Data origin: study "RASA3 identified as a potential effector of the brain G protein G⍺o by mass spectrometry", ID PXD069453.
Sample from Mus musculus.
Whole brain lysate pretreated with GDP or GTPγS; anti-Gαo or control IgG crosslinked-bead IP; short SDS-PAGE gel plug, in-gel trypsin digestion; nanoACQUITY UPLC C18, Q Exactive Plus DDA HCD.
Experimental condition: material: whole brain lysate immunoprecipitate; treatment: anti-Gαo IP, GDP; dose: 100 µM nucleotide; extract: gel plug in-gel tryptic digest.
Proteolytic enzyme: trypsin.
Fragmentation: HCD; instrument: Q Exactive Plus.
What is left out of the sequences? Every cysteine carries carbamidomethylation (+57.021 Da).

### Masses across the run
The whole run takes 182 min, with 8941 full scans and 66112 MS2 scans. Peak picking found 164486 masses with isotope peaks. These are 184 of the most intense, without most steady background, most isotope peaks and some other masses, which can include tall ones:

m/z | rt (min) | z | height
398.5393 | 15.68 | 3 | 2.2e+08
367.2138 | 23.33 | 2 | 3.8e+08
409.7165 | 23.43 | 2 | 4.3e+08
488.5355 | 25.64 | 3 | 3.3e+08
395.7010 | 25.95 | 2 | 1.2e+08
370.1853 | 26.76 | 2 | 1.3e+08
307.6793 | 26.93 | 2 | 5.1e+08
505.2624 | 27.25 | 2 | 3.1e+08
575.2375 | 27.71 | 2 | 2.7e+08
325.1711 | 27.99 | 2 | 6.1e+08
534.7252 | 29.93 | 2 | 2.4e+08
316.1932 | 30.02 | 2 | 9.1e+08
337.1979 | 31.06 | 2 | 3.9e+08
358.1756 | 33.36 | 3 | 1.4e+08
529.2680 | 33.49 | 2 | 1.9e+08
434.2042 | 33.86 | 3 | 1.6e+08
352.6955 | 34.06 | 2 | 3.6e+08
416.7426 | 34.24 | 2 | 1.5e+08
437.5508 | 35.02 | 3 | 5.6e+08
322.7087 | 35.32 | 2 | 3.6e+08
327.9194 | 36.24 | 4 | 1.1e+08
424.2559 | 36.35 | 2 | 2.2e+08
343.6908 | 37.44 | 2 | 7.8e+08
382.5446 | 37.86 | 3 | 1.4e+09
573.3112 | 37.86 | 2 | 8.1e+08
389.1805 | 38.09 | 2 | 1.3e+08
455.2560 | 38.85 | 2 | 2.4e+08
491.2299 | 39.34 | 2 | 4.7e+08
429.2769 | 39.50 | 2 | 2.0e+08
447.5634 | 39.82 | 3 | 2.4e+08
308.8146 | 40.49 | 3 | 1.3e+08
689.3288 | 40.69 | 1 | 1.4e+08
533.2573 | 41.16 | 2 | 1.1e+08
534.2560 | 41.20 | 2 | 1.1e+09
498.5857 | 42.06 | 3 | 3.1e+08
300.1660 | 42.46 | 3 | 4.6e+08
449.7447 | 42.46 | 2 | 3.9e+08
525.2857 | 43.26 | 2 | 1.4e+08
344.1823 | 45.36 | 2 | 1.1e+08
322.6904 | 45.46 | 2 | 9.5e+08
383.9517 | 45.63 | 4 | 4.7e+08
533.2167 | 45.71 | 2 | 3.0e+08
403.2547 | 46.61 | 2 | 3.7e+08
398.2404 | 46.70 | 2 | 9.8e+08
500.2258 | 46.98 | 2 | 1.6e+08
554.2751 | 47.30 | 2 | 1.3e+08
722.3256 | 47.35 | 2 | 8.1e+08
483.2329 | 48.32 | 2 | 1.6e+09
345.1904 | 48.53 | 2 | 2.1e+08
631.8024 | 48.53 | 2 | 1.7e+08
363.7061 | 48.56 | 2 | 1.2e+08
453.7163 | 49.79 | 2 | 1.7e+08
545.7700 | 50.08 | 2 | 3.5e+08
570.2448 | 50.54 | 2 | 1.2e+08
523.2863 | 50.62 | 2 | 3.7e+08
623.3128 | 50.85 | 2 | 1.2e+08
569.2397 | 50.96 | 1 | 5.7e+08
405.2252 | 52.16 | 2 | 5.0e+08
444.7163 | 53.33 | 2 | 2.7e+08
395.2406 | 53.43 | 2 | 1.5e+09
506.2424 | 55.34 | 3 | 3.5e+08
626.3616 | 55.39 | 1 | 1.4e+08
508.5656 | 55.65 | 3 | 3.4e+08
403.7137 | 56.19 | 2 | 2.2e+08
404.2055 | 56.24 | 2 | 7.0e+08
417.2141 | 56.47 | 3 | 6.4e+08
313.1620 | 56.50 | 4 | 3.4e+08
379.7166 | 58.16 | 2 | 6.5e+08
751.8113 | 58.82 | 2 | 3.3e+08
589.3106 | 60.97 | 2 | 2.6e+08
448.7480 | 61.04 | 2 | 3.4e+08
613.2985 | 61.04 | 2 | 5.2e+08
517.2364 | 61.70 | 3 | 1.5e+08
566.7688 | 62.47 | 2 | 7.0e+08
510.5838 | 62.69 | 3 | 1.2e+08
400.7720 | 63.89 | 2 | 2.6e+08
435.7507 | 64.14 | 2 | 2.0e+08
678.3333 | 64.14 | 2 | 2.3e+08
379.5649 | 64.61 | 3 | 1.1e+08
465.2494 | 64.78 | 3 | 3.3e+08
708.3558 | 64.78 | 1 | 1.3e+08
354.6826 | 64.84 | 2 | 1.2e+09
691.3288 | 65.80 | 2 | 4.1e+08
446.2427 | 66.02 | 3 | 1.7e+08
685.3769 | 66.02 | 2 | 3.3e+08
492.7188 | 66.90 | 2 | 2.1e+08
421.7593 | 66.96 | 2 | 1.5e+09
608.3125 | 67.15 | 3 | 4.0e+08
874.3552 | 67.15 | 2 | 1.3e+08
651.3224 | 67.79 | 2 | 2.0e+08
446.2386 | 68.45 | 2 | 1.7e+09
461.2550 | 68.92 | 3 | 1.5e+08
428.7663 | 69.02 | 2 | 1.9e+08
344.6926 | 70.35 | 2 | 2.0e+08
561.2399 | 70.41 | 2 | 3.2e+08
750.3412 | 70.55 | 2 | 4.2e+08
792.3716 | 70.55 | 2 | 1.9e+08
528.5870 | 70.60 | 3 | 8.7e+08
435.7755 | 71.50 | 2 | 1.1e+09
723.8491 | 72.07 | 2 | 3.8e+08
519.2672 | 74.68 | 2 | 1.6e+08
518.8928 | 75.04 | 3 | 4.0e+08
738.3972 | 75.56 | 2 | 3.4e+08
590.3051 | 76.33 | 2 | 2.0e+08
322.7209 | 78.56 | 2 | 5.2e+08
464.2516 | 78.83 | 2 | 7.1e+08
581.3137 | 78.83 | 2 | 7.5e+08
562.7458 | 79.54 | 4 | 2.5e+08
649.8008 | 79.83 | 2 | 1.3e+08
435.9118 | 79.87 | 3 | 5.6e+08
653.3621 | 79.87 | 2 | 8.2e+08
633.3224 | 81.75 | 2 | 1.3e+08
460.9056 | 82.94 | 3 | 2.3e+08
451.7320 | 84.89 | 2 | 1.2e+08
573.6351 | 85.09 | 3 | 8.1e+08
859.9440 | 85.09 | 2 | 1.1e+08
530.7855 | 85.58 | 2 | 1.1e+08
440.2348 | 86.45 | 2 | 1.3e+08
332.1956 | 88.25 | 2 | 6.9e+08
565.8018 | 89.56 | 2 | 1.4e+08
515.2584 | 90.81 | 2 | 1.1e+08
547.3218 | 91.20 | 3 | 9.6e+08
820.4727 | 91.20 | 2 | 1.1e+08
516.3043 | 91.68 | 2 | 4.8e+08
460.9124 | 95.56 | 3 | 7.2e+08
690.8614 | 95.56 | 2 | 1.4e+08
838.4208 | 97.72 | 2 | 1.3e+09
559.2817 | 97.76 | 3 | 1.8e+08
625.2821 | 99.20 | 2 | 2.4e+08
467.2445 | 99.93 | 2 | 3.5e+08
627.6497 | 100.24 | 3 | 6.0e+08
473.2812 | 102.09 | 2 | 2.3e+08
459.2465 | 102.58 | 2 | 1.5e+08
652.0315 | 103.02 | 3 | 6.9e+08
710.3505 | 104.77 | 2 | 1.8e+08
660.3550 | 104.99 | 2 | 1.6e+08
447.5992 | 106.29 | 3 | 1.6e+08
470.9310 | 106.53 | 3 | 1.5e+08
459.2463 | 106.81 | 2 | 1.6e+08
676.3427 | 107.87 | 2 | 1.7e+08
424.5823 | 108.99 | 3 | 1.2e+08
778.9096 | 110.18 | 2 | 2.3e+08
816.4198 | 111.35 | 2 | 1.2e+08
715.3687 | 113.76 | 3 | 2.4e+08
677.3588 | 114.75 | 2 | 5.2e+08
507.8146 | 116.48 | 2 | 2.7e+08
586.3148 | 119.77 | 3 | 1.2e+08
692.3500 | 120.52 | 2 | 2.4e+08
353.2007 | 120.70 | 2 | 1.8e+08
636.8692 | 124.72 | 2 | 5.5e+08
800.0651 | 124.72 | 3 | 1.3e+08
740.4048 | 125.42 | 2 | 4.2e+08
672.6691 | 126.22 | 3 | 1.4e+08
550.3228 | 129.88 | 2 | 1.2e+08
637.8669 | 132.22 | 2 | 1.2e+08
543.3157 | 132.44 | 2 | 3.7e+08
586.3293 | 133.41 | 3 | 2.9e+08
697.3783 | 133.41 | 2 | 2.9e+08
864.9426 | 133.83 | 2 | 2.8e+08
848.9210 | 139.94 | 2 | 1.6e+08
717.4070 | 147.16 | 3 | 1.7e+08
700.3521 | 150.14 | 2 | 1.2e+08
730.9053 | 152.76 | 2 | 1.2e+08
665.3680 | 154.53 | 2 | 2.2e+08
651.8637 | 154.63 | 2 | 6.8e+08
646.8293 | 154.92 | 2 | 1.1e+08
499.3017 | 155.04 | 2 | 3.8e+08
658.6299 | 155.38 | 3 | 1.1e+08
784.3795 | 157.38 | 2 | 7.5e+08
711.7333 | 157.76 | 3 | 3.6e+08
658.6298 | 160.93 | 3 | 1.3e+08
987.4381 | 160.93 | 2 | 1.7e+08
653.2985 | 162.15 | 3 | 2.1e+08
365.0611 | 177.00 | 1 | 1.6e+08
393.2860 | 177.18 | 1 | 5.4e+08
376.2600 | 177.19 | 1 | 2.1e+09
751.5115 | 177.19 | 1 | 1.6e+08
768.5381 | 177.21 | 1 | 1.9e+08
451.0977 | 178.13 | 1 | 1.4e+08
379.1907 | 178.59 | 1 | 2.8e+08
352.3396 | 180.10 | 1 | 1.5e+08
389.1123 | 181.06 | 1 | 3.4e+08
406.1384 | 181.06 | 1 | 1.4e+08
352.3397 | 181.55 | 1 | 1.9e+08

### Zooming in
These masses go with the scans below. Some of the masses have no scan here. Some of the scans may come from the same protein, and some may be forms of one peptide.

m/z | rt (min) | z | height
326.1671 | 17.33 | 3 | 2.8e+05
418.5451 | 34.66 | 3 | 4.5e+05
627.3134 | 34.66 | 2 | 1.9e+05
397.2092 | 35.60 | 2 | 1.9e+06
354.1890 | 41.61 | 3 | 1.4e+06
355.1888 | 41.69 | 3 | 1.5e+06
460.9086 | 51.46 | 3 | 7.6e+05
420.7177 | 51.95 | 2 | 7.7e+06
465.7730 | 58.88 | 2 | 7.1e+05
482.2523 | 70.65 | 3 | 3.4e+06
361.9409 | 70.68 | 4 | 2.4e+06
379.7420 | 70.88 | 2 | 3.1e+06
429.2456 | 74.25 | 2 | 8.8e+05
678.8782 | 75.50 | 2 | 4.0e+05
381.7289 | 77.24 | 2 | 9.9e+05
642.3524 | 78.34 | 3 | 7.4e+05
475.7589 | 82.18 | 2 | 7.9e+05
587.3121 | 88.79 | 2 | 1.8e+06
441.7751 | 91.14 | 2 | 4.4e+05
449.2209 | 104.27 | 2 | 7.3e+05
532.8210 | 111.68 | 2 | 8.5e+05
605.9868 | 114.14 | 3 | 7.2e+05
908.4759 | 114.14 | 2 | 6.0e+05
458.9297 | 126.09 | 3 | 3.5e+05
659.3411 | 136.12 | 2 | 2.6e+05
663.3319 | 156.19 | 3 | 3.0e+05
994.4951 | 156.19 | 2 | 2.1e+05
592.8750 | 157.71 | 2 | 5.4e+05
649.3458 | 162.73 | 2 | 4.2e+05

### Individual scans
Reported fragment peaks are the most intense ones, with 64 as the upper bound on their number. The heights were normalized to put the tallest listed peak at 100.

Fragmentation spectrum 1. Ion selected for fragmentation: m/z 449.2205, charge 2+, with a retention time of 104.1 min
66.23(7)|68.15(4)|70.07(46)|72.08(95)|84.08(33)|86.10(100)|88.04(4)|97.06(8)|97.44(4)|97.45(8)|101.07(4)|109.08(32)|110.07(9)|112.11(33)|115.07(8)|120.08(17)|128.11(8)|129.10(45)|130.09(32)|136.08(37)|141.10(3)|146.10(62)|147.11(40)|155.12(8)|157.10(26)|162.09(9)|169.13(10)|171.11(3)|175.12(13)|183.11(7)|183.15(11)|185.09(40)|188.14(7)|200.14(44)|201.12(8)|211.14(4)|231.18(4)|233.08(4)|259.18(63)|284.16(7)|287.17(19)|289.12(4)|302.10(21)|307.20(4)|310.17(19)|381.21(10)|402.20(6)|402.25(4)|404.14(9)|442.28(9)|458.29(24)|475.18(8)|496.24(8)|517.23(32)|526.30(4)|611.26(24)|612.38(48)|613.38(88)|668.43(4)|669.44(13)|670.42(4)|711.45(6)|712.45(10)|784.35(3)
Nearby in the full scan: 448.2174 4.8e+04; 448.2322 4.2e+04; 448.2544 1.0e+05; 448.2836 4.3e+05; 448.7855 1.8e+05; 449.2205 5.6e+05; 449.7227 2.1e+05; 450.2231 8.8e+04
Peptide matches:
1) (+26)-IFDDAYK | 85%
From: Vesicle-fusing ATPase (Nsf, P46460)
Ions assigned: y1 147.11 | y2 310.17 | y3 381.21 | y4 496.24 | y5 611.26 | b2 287.17 | b3 402.20 | b4 517.23 | y1-H2O 129.10 | y1-NH3 130.09 | a1 112.11 | a2 259.18 | int. DDA 302.10 | imm K-NH3 84.08 | imm L/I 86.10 | imm D 88.04 | imm F 120.08 | imm Y 136.08

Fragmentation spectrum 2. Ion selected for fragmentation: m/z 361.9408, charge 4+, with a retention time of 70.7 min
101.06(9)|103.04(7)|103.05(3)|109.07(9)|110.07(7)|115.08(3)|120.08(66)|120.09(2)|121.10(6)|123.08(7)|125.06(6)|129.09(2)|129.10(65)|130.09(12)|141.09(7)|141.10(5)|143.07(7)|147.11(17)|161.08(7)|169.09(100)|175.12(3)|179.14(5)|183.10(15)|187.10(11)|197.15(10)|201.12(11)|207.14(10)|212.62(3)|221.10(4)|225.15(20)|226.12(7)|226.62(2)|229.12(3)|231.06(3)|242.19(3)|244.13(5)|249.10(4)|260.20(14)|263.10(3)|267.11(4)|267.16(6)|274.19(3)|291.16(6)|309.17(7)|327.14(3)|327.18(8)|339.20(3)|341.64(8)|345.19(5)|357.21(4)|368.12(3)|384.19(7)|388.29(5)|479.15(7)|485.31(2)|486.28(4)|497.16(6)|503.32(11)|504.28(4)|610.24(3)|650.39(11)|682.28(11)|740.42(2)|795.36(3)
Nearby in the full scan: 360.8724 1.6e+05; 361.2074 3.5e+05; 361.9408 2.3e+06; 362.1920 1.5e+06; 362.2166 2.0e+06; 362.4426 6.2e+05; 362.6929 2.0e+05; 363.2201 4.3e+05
Peptide matches:
1) GKEHDDIFDKLK | 99%
From: Dynamin-like GTPase OPA1, mitochondrial (Opa1, P58281)
Ions assigned: y1 147.11 | y2 260.20 | y3 388.29 | y4 503.32 | y5 650.39 | b4^2+ 226.62 | b6 682.28 | b6^2+ 341.64 | b7 795.36 | y1-H2O 129.10 | y1-NH3 130.09 | y2-H2O 242.19 | y4-H2O 485.31 | int. DKL 357.21 | int. HDD 368.12 | int. EHDD 497.16 | int. IFDK 504.28 | imm H 110.07 | imm F 120.08

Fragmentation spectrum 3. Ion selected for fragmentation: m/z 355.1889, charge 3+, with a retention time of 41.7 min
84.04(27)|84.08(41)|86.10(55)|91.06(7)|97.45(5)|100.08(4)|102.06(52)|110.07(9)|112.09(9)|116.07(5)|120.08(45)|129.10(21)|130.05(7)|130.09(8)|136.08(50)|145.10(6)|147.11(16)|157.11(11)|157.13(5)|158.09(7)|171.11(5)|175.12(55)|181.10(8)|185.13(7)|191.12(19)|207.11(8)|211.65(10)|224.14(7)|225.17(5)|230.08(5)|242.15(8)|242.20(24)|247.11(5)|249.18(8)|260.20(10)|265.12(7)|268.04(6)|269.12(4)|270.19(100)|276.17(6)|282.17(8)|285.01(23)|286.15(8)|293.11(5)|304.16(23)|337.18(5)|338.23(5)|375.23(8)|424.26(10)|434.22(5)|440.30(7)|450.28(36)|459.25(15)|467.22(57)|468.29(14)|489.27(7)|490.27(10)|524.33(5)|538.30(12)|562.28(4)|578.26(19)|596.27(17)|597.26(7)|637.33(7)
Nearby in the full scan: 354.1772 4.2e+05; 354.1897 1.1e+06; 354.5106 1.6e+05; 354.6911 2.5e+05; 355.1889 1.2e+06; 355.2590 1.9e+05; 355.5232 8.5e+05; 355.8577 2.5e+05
Peptide matches:
1) RLPTEYER | 99%
From: MAP/microtubule affinity-regulating kinase 3 (Mark3, Q03141)
Ions assigned: y1 175.12 | y2 304.16 | y3 467.22 | y4 596.27 | b2 270.19 | b4 468.29 | y1-H2O 157.11 | y1-NH3 158.09 | y2-H2O 286.15 | y4-H2O 578.26 | b4-H2O 450.28 | a2 242.20 | a4 440.30 | int. EY-CO 265.12 | int. EY 293.11 | imm E-H2O 84.04 | imm L/I 86.10 | imm E 102.06 | imm R-NH3 112.09 | imm Y 136.08

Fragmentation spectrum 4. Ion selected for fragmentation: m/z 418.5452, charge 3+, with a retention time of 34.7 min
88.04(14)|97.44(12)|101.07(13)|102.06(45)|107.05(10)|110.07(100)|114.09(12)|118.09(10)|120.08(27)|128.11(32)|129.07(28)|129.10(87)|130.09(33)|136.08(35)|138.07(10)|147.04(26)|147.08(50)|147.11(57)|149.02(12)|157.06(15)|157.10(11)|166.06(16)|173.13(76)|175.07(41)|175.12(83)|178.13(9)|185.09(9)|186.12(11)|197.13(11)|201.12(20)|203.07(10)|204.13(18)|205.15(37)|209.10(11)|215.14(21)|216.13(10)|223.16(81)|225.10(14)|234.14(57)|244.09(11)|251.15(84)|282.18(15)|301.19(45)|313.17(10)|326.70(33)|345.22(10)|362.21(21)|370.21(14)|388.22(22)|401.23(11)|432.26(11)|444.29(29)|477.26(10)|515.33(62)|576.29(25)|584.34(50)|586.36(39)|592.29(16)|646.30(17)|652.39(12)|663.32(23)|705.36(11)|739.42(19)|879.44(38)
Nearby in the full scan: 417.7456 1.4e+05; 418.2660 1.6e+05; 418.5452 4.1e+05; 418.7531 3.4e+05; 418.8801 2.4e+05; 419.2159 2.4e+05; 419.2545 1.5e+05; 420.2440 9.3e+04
Peptide matches:
1) SSSISSIDKDSK | 99%
From: Syntaxin-binding protein 5-like (Stxbp5l, Q5DQR4)
Ions assigned: y1 147.11 | y2 234.14 | y4 477.26 | y5 592.29 | y8 879.44 | b2 175.07 | y1-H2O 129.10 | y1-NH3 130.09 | y2-H2O 216.13 | b2-H2O 157.06 | b3-H2O 244.09 | a2 147.08 | imm D 88.04

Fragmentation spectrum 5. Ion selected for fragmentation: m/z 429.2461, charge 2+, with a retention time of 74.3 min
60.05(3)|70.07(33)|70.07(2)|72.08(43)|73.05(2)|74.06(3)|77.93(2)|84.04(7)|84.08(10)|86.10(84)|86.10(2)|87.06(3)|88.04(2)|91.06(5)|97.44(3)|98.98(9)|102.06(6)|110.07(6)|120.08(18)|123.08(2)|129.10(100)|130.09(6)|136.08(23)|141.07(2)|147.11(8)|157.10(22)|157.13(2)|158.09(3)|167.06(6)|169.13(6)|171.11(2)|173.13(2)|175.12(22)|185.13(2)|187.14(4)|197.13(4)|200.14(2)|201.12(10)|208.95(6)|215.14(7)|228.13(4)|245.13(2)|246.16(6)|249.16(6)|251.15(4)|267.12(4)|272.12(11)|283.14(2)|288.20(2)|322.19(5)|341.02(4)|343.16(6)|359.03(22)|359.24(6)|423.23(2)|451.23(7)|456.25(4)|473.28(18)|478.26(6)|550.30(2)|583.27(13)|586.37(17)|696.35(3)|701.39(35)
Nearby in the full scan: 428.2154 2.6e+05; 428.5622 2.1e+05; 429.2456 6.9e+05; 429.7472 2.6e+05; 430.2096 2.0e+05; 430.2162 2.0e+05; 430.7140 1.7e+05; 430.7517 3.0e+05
Peptide matches:
1) GVDLNLAR | 99%
From: Calcium/calmodulin-dependent protein kinase kinase 2 (Camkk2, Q8C078)
Ions assigned: y1 175.12 | y2 246.16 | y3 359.24 | y4 473.28 | y5 586.37 | y6 701.39 | b2 157.10 | b3 272.12 | y1-NH3 158.09 | y4-NH3 456.25 | a2 129.10 | int. LA-CO 157.13 | int. LA 185.13 | int. LN-CO 200.14 | int. LN 228.13 | int. DLN 343.16 | imm V 72.08 | imm L/I 86.10 | imm N 87.06 | imm D 88.04

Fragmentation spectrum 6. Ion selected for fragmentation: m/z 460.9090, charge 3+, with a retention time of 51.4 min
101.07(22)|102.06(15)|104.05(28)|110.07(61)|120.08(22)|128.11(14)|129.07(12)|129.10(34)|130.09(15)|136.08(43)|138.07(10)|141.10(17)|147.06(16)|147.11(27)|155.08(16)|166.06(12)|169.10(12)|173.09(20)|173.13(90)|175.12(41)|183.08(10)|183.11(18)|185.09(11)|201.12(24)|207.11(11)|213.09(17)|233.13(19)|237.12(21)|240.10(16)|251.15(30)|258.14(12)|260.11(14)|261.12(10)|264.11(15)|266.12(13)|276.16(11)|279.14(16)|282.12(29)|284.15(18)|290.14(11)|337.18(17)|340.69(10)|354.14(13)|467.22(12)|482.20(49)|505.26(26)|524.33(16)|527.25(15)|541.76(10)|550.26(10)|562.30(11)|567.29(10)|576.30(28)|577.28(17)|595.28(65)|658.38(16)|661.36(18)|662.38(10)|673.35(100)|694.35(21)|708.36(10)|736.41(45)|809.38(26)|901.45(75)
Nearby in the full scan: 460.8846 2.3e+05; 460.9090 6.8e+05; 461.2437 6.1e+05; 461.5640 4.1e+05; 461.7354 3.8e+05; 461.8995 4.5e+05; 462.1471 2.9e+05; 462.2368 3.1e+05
Peptide matches:
1) TDHQLLPATQEK | 99%
From: Threonine--tRNA ligase 2, cytoplasmic (Tars3, Q8BLY2)
Ions assigned: y1 147.11 | y2 276.16 | y4 505.26 | y5 576.30 | y6 673.35 | y6^2+ 337.18 | b3 354.14 | b4 482.20 | b5 595.28 | b6 708.36 | y1-H2O 129.10 | y1-NH3 130.09 | y2-H2O 258.14 | a5 567.29 | int. PATQE 527.25 | imm Q 101.07 | imm E 102.06 | imm H 110.07

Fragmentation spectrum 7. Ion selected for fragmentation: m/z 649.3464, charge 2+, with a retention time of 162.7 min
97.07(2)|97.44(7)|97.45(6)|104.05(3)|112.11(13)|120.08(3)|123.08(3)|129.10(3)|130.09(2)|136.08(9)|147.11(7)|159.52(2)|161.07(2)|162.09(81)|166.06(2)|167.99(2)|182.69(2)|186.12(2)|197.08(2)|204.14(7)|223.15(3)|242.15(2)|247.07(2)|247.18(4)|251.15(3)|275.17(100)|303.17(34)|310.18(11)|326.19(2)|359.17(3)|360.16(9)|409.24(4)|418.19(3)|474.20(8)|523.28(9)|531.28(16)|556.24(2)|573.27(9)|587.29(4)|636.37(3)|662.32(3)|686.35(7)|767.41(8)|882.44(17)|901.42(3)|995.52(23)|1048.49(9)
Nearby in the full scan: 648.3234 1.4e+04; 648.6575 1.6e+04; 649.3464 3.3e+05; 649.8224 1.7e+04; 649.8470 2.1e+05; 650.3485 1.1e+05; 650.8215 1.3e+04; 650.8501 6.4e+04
Peptide matches:
1) (+26)-IYLDMLNVYK | 90%
From: Exportin-1 (Xpo1, Q6P5F9)
Ions assigned: y1 147.11 | y2 310.18 | y3 409.24 | y4 523.28 | y5 636.37 | y6 767.41 | y7 882.44 | y8 995.52 | b2 303.17 | b4 531.28 | b5 662.32 | y1-H2O 129.10 | y1-NH3 130.09 | a1 112.11 | a2 275.17 | int. DM 247.07 | int. MLN 359.17 | int. LDM 360.16 | int. DMLN 474.20 | imm M 104.05 | imm Y 136.08

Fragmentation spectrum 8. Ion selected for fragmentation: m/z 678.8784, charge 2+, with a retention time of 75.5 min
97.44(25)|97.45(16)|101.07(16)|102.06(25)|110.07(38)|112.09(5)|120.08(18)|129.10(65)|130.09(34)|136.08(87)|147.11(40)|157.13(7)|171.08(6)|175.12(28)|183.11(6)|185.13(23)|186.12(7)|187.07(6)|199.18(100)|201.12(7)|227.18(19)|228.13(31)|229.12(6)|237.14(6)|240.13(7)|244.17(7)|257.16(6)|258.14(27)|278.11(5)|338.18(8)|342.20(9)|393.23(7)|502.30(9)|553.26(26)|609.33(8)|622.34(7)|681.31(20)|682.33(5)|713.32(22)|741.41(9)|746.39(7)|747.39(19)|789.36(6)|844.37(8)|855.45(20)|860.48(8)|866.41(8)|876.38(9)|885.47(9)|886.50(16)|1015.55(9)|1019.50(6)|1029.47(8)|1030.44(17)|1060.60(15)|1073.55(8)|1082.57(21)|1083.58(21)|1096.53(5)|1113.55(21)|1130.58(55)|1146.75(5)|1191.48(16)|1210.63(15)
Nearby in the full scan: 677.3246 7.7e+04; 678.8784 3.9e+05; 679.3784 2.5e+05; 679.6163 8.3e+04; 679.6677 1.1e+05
Peptide matches:
1) IIDEIRDLNQK | 99%
From: Kinesin heavy chain isoform 5C (Kif5c, P28738)
Ions assigned: y1 147.11 | y4 502.30 | y7 886.50 | y8 1015.55 | y9 1130.58 | y10^2+ 622.34 | b2 227.18 | b3 342.20 | b7 855.45 | b9 1082.57 | b10 1210.63 | y1-H2O 129.10 | y1-NH3 130.09 | y2-H2O 257.16 | y2-NH3 258.14 | y9-NH3 1113.55 | a2 199.18 | imm Q 101.07 | imm E 102.06 | imm R-NH3 112.09 | b9 isotope 1083.58

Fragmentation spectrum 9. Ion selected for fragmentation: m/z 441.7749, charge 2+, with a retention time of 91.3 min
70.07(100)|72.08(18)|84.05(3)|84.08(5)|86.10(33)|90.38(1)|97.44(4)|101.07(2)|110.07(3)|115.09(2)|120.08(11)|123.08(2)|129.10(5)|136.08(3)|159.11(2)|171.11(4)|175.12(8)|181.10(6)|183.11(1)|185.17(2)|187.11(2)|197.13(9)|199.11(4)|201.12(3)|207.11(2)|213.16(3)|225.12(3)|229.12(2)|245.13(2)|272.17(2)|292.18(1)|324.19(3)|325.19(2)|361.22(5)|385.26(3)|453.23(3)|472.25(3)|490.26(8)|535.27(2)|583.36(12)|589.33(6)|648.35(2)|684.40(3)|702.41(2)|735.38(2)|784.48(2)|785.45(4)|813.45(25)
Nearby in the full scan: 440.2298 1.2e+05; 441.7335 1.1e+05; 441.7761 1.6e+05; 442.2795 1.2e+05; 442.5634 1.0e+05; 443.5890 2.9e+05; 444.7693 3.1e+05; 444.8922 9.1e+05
Peptide matches:
1) VSLPTPLR | 90%
From: 8-oxo-dGDP phosphatase NUDT18 (Nudt18, Q3U2V3)
Ions assigned: y1 175.12 | y3 385.26 | y5 583.36 | y5^2+ 292.18 | b2 187.11 | a2 159.11 | int. PT-CO 171.11 | int. PT-H2O 181.10 | int. SL-H2O 183.11 | int. PT 199.11 | int. SL 201.12 | imm P 70.07 | imm V 72.08 | imm L/I 86.10

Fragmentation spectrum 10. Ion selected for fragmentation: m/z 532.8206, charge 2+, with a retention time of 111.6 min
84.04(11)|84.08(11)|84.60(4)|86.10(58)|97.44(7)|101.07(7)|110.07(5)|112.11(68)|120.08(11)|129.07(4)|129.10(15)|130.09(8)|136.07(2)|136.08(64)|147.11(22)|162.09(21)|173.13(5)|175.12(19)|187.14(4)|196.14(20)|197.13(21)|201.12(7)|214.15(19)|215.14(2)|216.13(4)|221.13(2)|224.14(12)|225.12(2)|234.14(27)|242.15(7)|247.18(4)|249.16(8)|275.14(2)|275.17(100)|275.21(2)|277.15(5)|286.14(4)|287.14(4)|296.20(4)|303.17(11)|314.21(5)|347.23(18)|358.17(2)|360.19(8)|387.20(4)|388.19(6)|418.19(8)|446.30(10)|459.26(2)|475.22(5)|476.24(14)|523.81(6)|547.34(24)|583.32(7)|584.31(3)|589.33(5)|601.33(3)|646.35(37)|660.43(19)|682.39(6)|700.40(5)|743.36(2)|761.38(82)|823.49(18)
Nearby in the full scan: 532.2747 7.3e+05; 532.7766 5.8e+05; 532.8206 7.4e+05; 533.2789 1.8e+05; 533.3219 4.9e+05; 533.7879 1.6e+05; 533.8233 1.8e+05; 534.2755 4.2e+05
Peptide matches:
1) QLYLTVLSK | 99%
From: Exportin-1 (Xpo1, Q6P5F9)
Ions assigned: y1 147.11 | y2 234.14 | y3 347.23 | y4 446.30 | y5 547.34 | y6 660.43 | y7 823.49 | b2 242.15 | y1-H2O 129.10 | y1-NH3 130.09 | y2-H2O 216.13 | y4-NH3^2+ 215.14 | b2-H2O 224.14 | b2-NH3 225.12 | b3-H2O 387.20 | b3-NH3 388.19 | b5-H2O 601.33 | b6-H2O 700.40 | a1 101.07 | a2 214.15 | parent-H2O^2+ 523.81 | int. LTV-H2O 296.20 | int. LTV 314.21 | imm Q-NH3 84.04 | imm K-NH3 84.08 | imm L/I 86.10 | imm Y 136.08

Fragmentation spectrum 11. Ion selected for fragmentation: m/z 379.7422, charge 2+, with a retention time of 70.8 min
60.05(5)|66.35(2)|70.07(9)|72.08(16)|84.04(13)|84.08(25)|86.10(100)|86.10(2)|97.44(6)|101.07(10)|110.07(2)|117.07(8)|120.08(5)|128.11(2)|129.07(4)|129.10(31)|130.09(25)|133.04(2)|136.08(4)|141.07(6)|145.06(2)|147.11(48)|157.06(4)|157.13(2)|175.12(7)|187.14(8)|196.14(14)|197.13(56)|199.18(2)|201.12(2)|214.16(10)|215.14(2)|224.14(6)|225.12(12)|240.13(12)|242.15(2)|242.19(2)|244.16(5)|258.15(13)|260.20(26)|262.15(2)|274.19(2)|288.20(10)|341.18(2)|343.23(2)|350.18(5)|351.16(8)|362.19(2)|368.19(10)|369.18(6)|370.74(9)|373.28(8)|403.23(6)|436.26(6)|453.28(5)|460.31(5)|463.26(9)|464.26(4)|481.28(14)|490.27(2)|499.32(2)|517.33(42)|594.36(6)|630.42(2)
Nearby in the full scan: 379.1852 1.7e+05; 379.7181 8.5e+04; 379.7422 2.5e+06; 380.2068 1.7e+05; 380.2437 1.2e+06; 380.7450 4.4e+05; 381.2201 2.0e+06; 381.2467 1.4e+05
Peptide matches:
1) QLGSILK | 99%
From: Exportin-1 (Xpo1, Q6P5F9) (or a close relative)
Ions assigned: y1 147.11 | y2 260.20 | y3 373.28 | y4 460.31 | y5 517.33 | y6 630.42 | b2 242.15 | y1-H2O 129.10 | y1-NH3 130.09 | y2-H2O 242.19 | y5-H2O 499.32 | b2-H2O 224.14 | b2-NH3 225.12 | b4-H2O 368.19 | b4-NH3 369.18 | b5-H2O 481.28 | b6-H2O 594.36 | a1 101.07 | a2 214.16 | parent-H2O^2+ 370.74 | int. GS-CO 117.07 | int. GS 145.06 | int. SI 201.12 | int. LGS-H2O 240.13 | int. LGS 258.15 | imm S 60.05 | imm Q-NH3 84.04 | imm K-NH3 84.08 | imm L/I 86.10

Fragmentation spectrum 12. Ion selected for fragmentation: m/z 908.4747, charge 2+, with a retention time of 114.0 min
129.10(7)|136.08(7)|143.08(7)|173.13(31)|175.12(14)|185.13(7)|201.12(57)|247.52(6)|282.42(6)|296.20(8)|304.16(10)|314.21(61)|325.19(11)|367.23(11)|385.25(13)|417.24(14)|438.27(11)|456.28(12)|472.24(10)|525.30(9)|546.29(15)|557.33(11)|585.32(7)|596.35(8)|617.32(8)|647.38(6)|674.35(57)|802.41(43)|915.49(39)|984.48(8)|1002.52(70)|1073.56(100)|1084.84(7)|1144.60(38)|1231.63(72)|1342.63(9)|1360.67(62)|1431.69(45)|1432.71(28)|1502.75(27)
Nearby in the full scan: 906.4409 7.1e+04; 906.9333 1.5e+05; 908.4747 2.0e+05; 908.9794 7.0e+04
Peptide matches:
1) SLLAAESAASLQGAELER | 99%
From: Proton myo-inositol cotransporter (Slc2a13, Q3UHK1)
Ions assigned: y1 175.12 | y2 304.16 | y3 417.24 | y4 546.29 | y5 617.32 | y6 674.35 | y7 802.41 | y8 915.49 | y9 1002.52 | y10 1073.56 | y11 1144.60 | y12 1231.63 | y13 1360.67 | y14 1431.69 | y15 1502.75 | b2 201.12 | b3 314.21 | b4 385.25 | b5 456.28 | b6 585.32 | b3-H2O 296.20 | b4-H2O 367.23 | b5-H2O 438.27 | a2 173.13 | a6 557.33 | int. AA 143.08 | int. LA 185.13

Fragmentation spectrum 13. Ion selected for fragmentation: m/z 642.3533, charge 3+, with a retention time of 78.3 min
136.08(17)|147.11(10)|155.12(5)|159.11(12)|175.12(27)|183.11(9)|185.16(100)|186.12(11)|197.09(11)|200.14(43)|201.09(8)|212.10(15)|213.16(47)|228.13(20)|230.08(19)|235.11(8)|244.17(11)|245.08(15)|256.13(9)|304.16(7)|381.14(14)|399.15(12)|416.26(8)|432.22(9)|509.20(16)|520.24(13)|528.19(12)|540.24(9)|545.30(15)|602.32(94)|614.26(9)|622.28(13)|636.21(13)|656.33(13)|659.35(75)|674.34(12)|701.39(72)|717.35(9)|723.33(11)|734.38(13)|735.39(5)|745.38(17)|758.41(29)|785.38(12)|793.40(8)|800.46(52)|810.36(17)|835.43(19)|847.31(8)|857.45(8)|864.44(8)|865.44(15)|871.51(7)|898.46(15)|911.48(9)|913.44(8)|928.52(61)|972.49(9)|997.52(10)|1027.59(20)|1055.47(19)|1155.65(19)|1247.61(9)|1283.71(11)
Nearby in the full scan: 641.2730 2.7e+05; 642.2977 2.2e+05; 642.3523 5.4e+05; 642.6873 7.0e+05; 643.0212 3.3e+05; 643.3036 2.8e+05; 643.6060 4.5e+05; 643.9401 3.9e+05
Peptide matches:
1) VLEDGKQQVQVVGLQER | 99%
From: Kinesin-like protein KIF2A (Kif2a, P28740)
Ions assigned: y1 175.12 | y2 304.16 | y3 432.22 | y4 545.30 | y5 602.32 | y6 701.39 | y7 800.46 | y8 928.52 | y9 1027.59 | y10 1155.65 | y11 1283.71 | b2 213.16 | b8 898.46 | b9 997.52 | a2 185.16 | int. GK 186.12 | int. QV-CO 200.14 | int. QV 228.13 | int. ED 245.08

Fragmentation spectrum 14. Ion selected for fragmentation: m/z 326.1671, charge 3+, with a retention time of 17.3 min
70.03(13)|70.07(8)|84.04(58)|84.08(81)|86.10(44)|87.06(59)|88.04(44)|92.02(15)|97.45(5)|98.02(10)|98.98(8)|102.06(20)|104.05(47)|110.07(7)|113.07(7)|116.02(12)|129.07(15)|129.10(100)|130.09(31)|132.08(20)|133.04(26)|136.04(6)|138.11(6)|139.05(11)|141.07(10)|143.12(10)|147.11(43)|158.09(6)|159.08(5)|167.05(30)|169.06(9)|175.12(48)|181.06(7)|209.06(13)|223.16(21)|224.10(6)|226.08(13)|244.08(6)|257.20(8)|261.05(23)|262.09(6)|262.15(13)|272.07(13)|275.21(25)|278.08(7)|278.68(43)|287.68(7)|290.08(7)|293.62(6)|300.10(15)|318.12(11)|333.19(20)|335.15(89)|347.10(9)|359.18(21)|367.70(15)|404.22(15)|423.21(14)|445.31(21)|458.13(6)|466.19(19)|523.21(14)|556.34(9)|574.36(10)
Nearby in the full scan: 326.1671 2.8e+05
Peptide matches:
1) NQCEGIKK | 99%
From: Exportin-1 (Xpo1, Q6P5F9)
Ions assigned: y1 147.11 | y2 275.21 | y2^2+ 138.11 | y4 445.31 | y4^2+ 223.16 | y5 574.36 | y5^2+ 287.68 | y6^2+ 367.70 | y1-H2O 129.10 | y1-NH3 130.09 | y2-H2O 257.20 | y5-H2O 556.34 | y5-H2O^2+ 278.68 | y6-NH3^2+ 359.18 | y7-NH3^2+ 423.21 | b2-NH3 226.08 | a1 87.06 | int. CEG 347.10 | imm E-H2O 84.04 | imm K-NH3 84.08 | imm L/I 86.10 | imm E 102.06 | imm C(cam) 133.04

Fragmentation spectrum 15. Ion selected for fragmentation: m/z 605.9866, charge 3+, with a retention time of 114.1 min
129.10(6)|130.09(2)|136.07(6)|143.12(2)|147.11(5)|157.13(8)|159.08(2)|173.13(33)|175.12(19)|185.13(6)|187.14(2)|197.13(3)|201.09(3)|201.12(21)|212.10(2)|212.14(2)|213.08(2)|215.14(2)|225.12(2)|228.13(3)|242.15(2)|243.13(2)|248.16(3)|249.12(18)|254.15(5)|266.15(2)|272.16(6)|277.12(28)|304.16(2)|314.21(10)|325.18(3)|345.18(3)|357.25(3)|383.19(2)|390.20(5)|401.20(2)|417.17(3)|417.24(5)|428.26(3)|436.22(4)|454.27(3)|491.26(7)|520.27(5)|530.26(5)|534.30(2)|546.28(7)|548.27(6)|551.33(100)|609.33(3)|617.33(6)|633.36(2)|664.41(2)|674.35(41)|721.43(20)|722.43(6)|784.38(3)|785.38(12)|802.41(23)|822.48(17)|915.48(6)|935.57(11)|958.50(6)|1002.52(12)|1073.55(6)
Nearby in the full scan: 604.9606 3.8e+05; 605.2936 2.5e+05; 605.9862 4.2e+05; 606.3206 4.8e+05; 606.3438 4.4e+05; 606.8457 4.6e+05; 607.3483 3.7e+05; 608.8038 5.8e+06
Same neutral mass as scan 12, at another charge and at about the same time. Shared peaks include that scan's y3, y4, y5, y6, y7, y8, y9 and y10.
Peptide matches:
1) SLLAAESAASLQGAELER | 99%
From: Proton myo-inositol cotransporter (Slc2a13, Q3UHK1)
Ions assigned: y1 175.12 | y2 304.16 | y3 417.24 | y4 546.28 | y5 617.33 | y6 674.35 | y7 802.41 | y8 915.48 | y9 1002.52 | y10 1073.55 | b2 201.12 | b3 314.21 | y7-H2O 784.38 | y7-NH3 785.38 | a2 173.13 | int. ASL-H2O 254.15 | int. ASL 272.16

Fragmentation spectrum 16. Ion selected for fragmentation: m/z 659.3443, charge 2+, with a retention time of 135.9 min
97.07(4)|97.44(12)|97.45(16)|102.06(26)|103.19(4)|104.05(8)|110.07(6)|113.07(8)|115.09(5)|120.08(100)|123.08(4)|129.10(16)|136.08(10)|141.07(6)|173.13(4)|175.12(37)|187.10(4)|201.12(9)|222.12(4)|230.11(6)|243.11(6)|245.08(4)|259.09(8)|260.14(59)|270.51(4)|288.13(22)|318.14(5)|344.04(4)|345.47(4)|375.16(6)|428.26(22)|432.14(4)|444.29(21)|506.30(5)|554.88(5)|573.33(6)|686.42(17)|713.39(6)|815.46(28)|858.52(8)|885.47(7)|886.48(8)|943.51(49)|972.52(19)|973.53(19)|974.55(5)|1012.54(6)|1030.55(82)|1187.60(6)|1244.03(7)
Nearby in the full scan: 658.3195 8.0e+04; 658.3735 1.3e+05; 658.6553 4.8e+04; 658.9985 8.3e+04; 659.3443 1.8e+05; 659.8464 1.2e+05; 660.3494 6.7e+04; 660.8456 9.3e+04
Peptide matches:
1) (+26)-NFSGAELEGLVR | 85%
From: Vesicle-fusing ATPase (Nsf, P46460)
Ions assigned: y1 175.12 | y4 444.29 | y5 573.33 | y6 686.42 | y7 815.46 | y9 943.51 | y10 1030.55 | b1 141.07 | b2 288.13 | b3 375.16 | y10-H2O 1012.54 | a1 113.07 | a2 260.14 | imm E 102.06 | imm F 120.08

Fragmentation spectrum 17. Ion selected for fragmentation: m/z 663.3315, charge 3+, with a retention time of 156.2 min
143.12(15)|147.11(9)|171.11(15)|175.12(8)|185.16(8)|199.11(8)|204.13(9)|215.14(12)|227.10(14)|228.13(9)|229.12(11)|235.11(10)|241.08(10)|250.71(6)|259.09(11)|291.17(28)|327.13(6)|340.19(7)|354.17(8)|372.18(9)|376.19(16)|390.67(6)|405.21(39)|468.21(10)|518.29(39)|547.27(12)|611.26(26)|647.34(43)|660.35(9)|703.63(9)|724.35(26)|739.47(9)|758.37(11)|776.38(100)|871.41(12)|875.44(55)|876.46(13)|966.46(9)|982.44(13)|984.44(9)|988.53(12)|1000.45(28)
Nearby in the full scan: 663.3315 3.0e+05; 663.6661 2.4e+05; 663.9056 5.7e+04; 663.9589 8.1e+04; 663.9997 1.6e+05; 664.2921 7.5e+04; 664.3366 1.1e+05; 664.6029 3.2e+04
Peptide matches:
1) VAGTGEGGLEELVEELNSGK | 99%
From: Drebrin-like protein (Dbnl, Q62418)
Ions assigned: y1 147.11 | y2 204.13 | y3 291.17 | y4 405.21 | y5 518.29 | y6 647.34 | y7 776.38 | y8 875.44 | y9 988.53 | b2 171.11 | b3 228.13 | b10 871.41 | b11 1000.45 | y7-H2O 758.37 | b11-H2O 982.44 | a2 143.12 | int. VE 229.12 | int. EE-H2O 241.08 | int. EE 259.09

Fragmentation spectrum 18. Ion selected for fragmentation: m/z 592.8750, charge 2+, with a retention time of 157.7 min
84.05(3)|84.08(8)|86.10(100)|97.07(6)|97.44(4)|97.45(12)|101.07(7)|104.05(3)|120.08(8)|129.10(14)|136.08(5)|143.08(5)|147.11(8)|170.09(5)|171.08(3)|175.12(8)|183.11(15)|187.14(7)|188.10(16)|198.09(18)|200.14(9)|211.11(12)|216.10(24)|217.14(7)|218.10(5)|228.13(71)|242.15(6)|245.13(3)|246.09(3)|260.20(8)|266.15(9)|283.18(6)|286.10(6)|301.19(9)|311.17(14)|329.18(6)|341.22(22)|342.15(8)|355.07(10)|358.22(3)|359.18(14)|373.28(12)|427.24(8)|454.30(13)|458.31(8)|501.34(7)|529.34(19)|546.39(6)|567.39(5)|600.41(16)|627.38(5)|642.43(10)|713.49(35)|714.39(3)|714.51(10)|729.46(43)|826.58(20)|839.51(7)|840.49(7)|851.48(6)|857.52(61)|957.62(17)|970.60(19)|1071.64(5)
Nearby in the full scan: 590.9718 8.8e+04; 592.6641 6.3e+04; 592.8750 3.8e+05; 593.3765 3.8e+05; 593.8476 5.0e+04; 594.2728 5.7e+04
Peptide matches:
1) LNMILVQILK | 99%
From: Exportin-1 (Xpo1, Q6P5F9)
Ions assigned: y1 147.11 | y2 260.20 | y3 373.28 | y4 501.34 | y5 600.41 | y6 713.49 | y7 826.58 | y8 957.62 | b2 228.13 | b3 359.18 | y1-H2O 129.10 | b2-NH3 211.11 | b3-NH3 342.15 | a2 200.14 | int. MI-CO 217.14 | int. NM-CO 218.10 | int. QI 242.15 | int. MI 245.13 | int. NM 246.09 | int. LVQ 341.22 | int. MIL 358.22 | int. ILVQ 454.30 | imm Q-NH3 84.05 | imm K-NH3 84.08 | imm L/I 86.10 | imm Q 101.07 | imm M 104.05

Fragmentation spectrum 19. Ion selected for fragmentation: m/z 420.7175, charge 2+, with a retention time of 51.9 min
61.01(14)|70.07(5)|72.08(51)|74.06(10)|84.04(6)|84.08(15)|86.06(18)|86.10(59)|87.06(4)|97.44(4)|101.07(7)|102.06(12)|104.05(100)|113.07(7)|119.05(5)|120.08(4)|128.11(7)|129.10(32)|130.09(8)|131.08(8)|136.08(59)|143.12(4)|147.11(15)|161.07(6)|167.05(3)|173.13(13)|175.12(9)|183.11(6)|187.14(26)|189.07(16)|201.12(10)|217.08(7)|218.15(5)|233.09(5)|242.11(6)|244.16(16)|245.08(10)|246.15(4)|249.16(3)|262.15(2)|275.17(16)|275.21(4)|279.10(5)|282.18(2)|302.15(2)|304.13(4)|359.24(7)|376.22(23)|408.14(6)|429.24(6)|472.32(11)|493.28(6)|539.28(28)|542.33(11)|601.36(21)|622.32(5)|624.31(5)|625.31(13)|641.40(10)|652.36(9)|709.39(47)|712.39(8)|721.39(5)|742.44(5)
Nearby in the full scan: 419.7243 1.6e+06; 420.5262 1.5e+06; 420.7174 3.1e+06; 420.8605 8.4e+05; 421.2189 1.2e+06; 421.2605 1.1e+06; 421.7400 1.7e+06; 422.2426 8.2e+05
Peptide matches:
1) MGIYTGAK | 99%
From: ATP-dependent 6-phosphofructokinase, platelet type (Pfkp, Q9WUA3)
Ions assigned: y1 147.11 | y2 218.15 | y3 275.17 | y4 376.22 | y5 539.28 | y6 652.36 | y7 709.39 | b2 189.07 | b3 302.15 | y1-H2O 129.10 | y1-NH3 130.09 | y2-NH3 201.12 | a2 161.07 | imm T 74.06 | imm K-NH3 84.08 | imm L/I 86.10 | imm M 104.05 | imm Y 136.08

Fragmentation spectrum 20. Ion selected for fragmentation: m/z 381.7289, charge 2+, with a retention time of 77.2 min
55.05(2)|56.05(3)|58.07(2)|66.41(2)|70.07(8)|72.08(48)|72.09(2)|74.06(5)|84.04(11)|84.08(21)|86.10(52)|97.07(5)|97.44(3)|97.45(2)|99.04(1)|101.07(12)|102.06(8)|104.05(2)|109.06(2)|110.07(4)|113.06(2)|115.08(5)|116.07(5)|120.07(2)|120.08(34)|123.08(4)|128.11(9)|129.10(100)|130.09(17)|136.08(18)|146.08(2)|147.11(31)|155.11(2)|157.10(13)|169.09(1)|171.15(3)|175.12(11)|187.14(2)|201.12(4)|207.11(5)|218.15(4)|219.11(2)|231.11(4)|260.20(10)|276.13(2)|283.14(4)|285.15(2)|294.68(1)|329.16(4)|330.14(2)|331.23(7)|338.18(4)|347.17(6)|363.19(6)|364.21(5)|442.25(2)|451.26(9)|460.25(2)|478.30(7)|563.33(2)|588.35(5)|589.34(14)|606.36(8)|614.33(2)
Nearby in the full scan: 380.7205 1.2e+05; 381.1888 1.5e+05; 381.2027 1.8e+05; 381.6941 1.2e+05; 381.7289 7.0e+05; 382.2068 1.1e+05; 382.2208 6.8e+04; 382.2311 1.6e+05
Peptide matches:
1) GVQFALK | 75%
From: Phosphatidylglycerophosphatase and protein-tyrosine phosphatase 1 (Ptpmt1, Q66GT5), if the peptide is right
Ions assigned: y1 147.11 | y2 260.20 | y3 331.23 | y4 478.30 | y5 606.36 | b2 157.10 | b3 285.15 | y1-NH3 130.09 | y5-NH3 589.34 | a2 129.10 | int. FA 219.11 | int. QF 276.13 | int. QFA 347.17 | int. QFAL 460.25 | imm V 72.08 | imm Q-NH3 84.04 | imm K-NH3 84.08 | imm L/I 86.10 | imm Q 101.07 | imm F 120.08

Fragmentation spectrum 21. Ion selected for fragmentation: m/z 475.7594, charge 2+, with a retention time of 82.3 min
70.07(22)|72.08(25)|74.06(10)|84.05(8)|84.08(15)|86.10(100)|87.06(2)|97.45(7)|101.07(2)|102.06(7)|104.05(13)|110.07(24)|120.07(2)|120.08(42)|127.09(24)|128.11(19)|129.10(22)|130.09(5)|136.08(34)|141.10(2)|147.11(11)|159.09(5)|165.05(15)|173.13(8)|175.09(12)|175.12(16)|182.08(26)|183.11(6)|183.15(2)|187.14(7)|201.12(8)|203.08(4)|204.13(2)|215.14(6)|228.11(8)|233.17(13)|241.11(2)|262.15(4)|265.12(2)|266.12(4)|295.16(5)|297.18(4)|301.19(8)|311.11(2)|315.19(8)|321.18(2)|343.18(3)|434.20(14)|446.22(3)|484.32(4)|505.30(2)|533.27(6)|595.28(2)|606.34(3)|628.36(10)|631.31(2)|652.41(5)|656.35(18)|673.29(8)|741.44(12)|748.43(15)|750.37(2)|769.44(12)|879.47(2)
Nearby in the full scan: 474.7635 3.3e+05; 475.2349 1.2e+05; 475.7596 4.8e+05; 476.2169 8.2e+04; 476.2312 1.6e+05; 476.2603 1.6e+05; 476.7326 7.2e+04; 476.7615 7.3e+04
Peptide matches:
1) AMSRPILY | 95%
From: Cytoplasmic dynein 1 heavy chain 1 (Dync1h1, Q9JHU4)
Ions assigned: y1 182.08 | y2 295.16 | y4 505.30 | y6 748.43 | y7 879.47 | b2 203.08 | b4 446.22 | b6 656.35 | b7 769.44 | a2 175.09 | a6 628.36 | a7 741.44 | imm P 70.07 | imm L/I 86.10 | imm M 104.05 | imm Y 136.08

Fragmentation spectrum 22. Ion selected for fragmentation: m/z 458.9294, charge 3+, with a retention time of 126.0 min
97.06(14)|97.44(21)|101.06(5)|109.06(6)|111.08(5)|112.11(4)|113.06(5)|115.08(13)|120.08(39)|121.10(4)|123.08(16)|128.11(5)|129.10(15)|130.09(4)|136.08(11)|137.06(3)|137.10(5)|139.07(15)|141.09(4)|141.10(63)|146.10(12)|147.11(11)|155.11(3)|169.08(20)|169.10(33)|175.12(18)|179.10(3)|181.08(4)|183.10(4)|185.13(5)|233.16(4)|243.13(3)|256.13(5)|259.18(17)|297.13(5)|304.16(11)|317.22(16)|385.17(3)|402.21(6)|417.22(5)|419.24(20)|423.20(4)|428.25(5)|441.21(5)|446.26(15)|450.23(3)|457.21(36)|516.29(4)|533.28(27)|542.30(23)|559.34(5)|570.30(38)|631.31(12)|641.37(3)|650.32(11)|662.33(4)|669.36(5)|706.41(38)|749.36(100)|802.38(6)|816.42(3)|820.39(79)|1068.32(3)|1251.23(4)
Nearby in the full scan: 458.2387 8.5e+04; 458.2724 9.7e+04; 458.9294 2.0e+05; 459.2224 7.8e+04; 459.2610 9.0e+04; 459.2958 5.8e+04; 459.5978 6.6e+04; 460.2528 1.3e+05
Peptide matches:
1) DRGQLVFLEGLK | 99%
From: Elongator complex protein 6 (Elp6, Q8BK75)
Ions assigned: y1 147.11 | y3 317.22 | y4 446.26 | y5 559.34 | y6 706.41 | b4 457.21 | b5 570.30 | b6 669.36 | y1-H2O 129.10 | y1-NH3 130.09 | y4-H2O 428.25 | a5 542.30 | a6 641.37 | imm F 120.08

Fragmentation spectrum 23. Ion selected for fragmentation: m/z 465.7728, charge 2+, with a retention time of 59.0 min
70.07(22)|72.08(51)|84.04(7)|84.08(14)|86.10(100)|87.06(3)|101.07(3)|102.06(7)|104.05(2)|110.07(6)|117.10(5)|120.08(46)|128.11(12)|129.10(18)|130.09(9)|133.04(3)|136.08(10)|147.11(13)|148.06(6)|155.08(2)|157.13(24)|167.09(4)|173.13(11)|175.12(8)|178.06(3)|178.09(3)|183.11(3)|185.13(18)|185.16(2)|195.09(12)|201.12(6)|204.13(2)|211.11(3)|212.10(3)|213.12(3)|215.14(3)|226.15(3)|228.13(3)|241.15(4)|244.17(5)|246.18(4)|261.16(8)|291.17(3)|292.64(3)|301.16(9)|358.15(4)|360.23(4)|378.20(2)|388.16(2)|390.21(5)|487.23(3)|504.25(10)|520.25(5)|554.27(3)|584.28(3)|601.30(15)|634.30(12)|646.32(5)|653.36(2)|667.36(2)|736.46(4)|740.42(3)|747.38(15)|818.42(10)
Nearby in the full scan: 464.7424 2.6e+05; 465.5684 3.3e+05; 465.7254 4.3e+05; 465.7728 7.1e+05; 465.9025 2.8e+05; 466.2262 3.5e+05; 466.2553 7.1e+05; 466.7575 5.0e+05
Peptide matches:
1) GHYITIVK | 95%
From: Ubiquitin carboxyl-terminal hydrolase 46 (Usp46, P62069)
Ions assigned: y1 147.11 | y2 246.18 | y6 736.46 | b2 195.09 | b3 358.15 | y1-H2O 129.10 | y1-NH3 130.09 | b5-H2O 554.27 | b6-H2O 667.36 | a2 167.09 | int. YIT 378.20 | imm V 72.08 | imm K-NH3 84.08 | imm L/I 86.10 | imm H 110.07 | imm Y 136.08

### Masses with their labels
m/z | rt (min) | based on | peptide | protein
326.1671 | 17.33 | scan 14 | NQCEGIKK | Xpo1
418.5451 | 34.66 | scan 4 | SSSISSIDKDSK | Stxbp5l
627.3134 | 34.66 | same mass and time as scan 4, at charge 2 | SSSISSIDKDSK | Stxbp5l
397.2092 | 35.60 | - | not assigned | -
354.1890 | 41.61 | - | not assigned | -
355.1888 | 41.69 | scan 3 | RLPTEYER | Mark3
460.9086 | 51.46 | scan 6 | TDHQLLPATQEK | Tars3
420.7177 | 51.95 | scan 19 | MGIYTGAK | Pfkp
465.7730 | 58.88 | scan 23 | GHYITIVK | Usp46
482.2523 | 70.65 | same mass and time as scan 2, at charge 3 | GKEHDDIFDKLK | Opa1
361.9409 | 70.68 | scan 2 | GKEHDDIFDKLK | Opa1
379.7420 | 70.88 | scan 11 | QLGSILK | Xpo1 (or a close relative)
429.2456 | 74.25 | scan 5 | GVDLNLAR | Camkk2
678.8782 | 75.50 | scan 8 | IIDEIRDLNQK | Kif5c
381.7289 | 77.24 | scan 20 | GVQFALK (uncertain) | Ptpmt1, if the peptide is right
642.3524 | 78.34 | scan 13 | VLEDGKQQVQVVGLQER | Kif2a
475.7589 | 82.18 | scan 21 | AMSRPILY | Dync1h1
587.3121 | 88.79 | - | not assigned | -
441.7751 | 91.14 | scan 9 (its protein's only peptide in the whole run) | VSLPTPLR | Nudt18 (rests on one peptide)
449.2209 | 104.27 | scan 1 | (+26)-IFDDAYK | Nsf
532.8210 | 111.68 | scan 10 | QLYLTVLSK | Xpo1
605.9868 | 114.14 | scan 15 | SLLAAESAASLQGAELER | Slc2a13
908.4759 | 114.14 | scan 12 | SLLAAESAASLQGAELER | Slc2a13
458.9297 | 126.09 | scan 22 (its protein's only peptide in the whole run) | DRGQLVFLEGLK | Elp6 (rests on one peptide)
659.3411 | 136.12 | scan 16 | (+26)-NFSGAELEGLVR | Nsf
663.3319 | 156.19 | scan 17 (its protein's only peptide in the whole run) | VAGTGEGGLEELVEELNSGK | Dbnl (rests on one peptide)
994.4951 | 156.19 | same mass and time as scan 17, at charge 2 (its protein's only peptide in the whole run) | VAGTGEGGLEELVEELNSGK | Dbnl (rests on one peptide)
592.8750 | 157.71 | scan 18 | LNMILVQILK | Xpo1
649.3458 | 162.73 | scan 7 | (+26)-IYLDMLNVYK | Xpo1

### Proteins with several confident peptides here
- Scans 1 and 16: 2 peptides of Vesicle-fusing ATPase (Nsf, P46460). These scans cover residues 435-446 and 588-594 of its 744 residues.
- Scans 7, 10, 11, 14 and 18: 5 peptides of Exportin-1 (Xpo1, Q6P5F9). These scans cover residues 97-104, 130-139, 407-415, 687-693 and 713-722 of its 1071 residues. 1 of the peptides could also come from a close relative.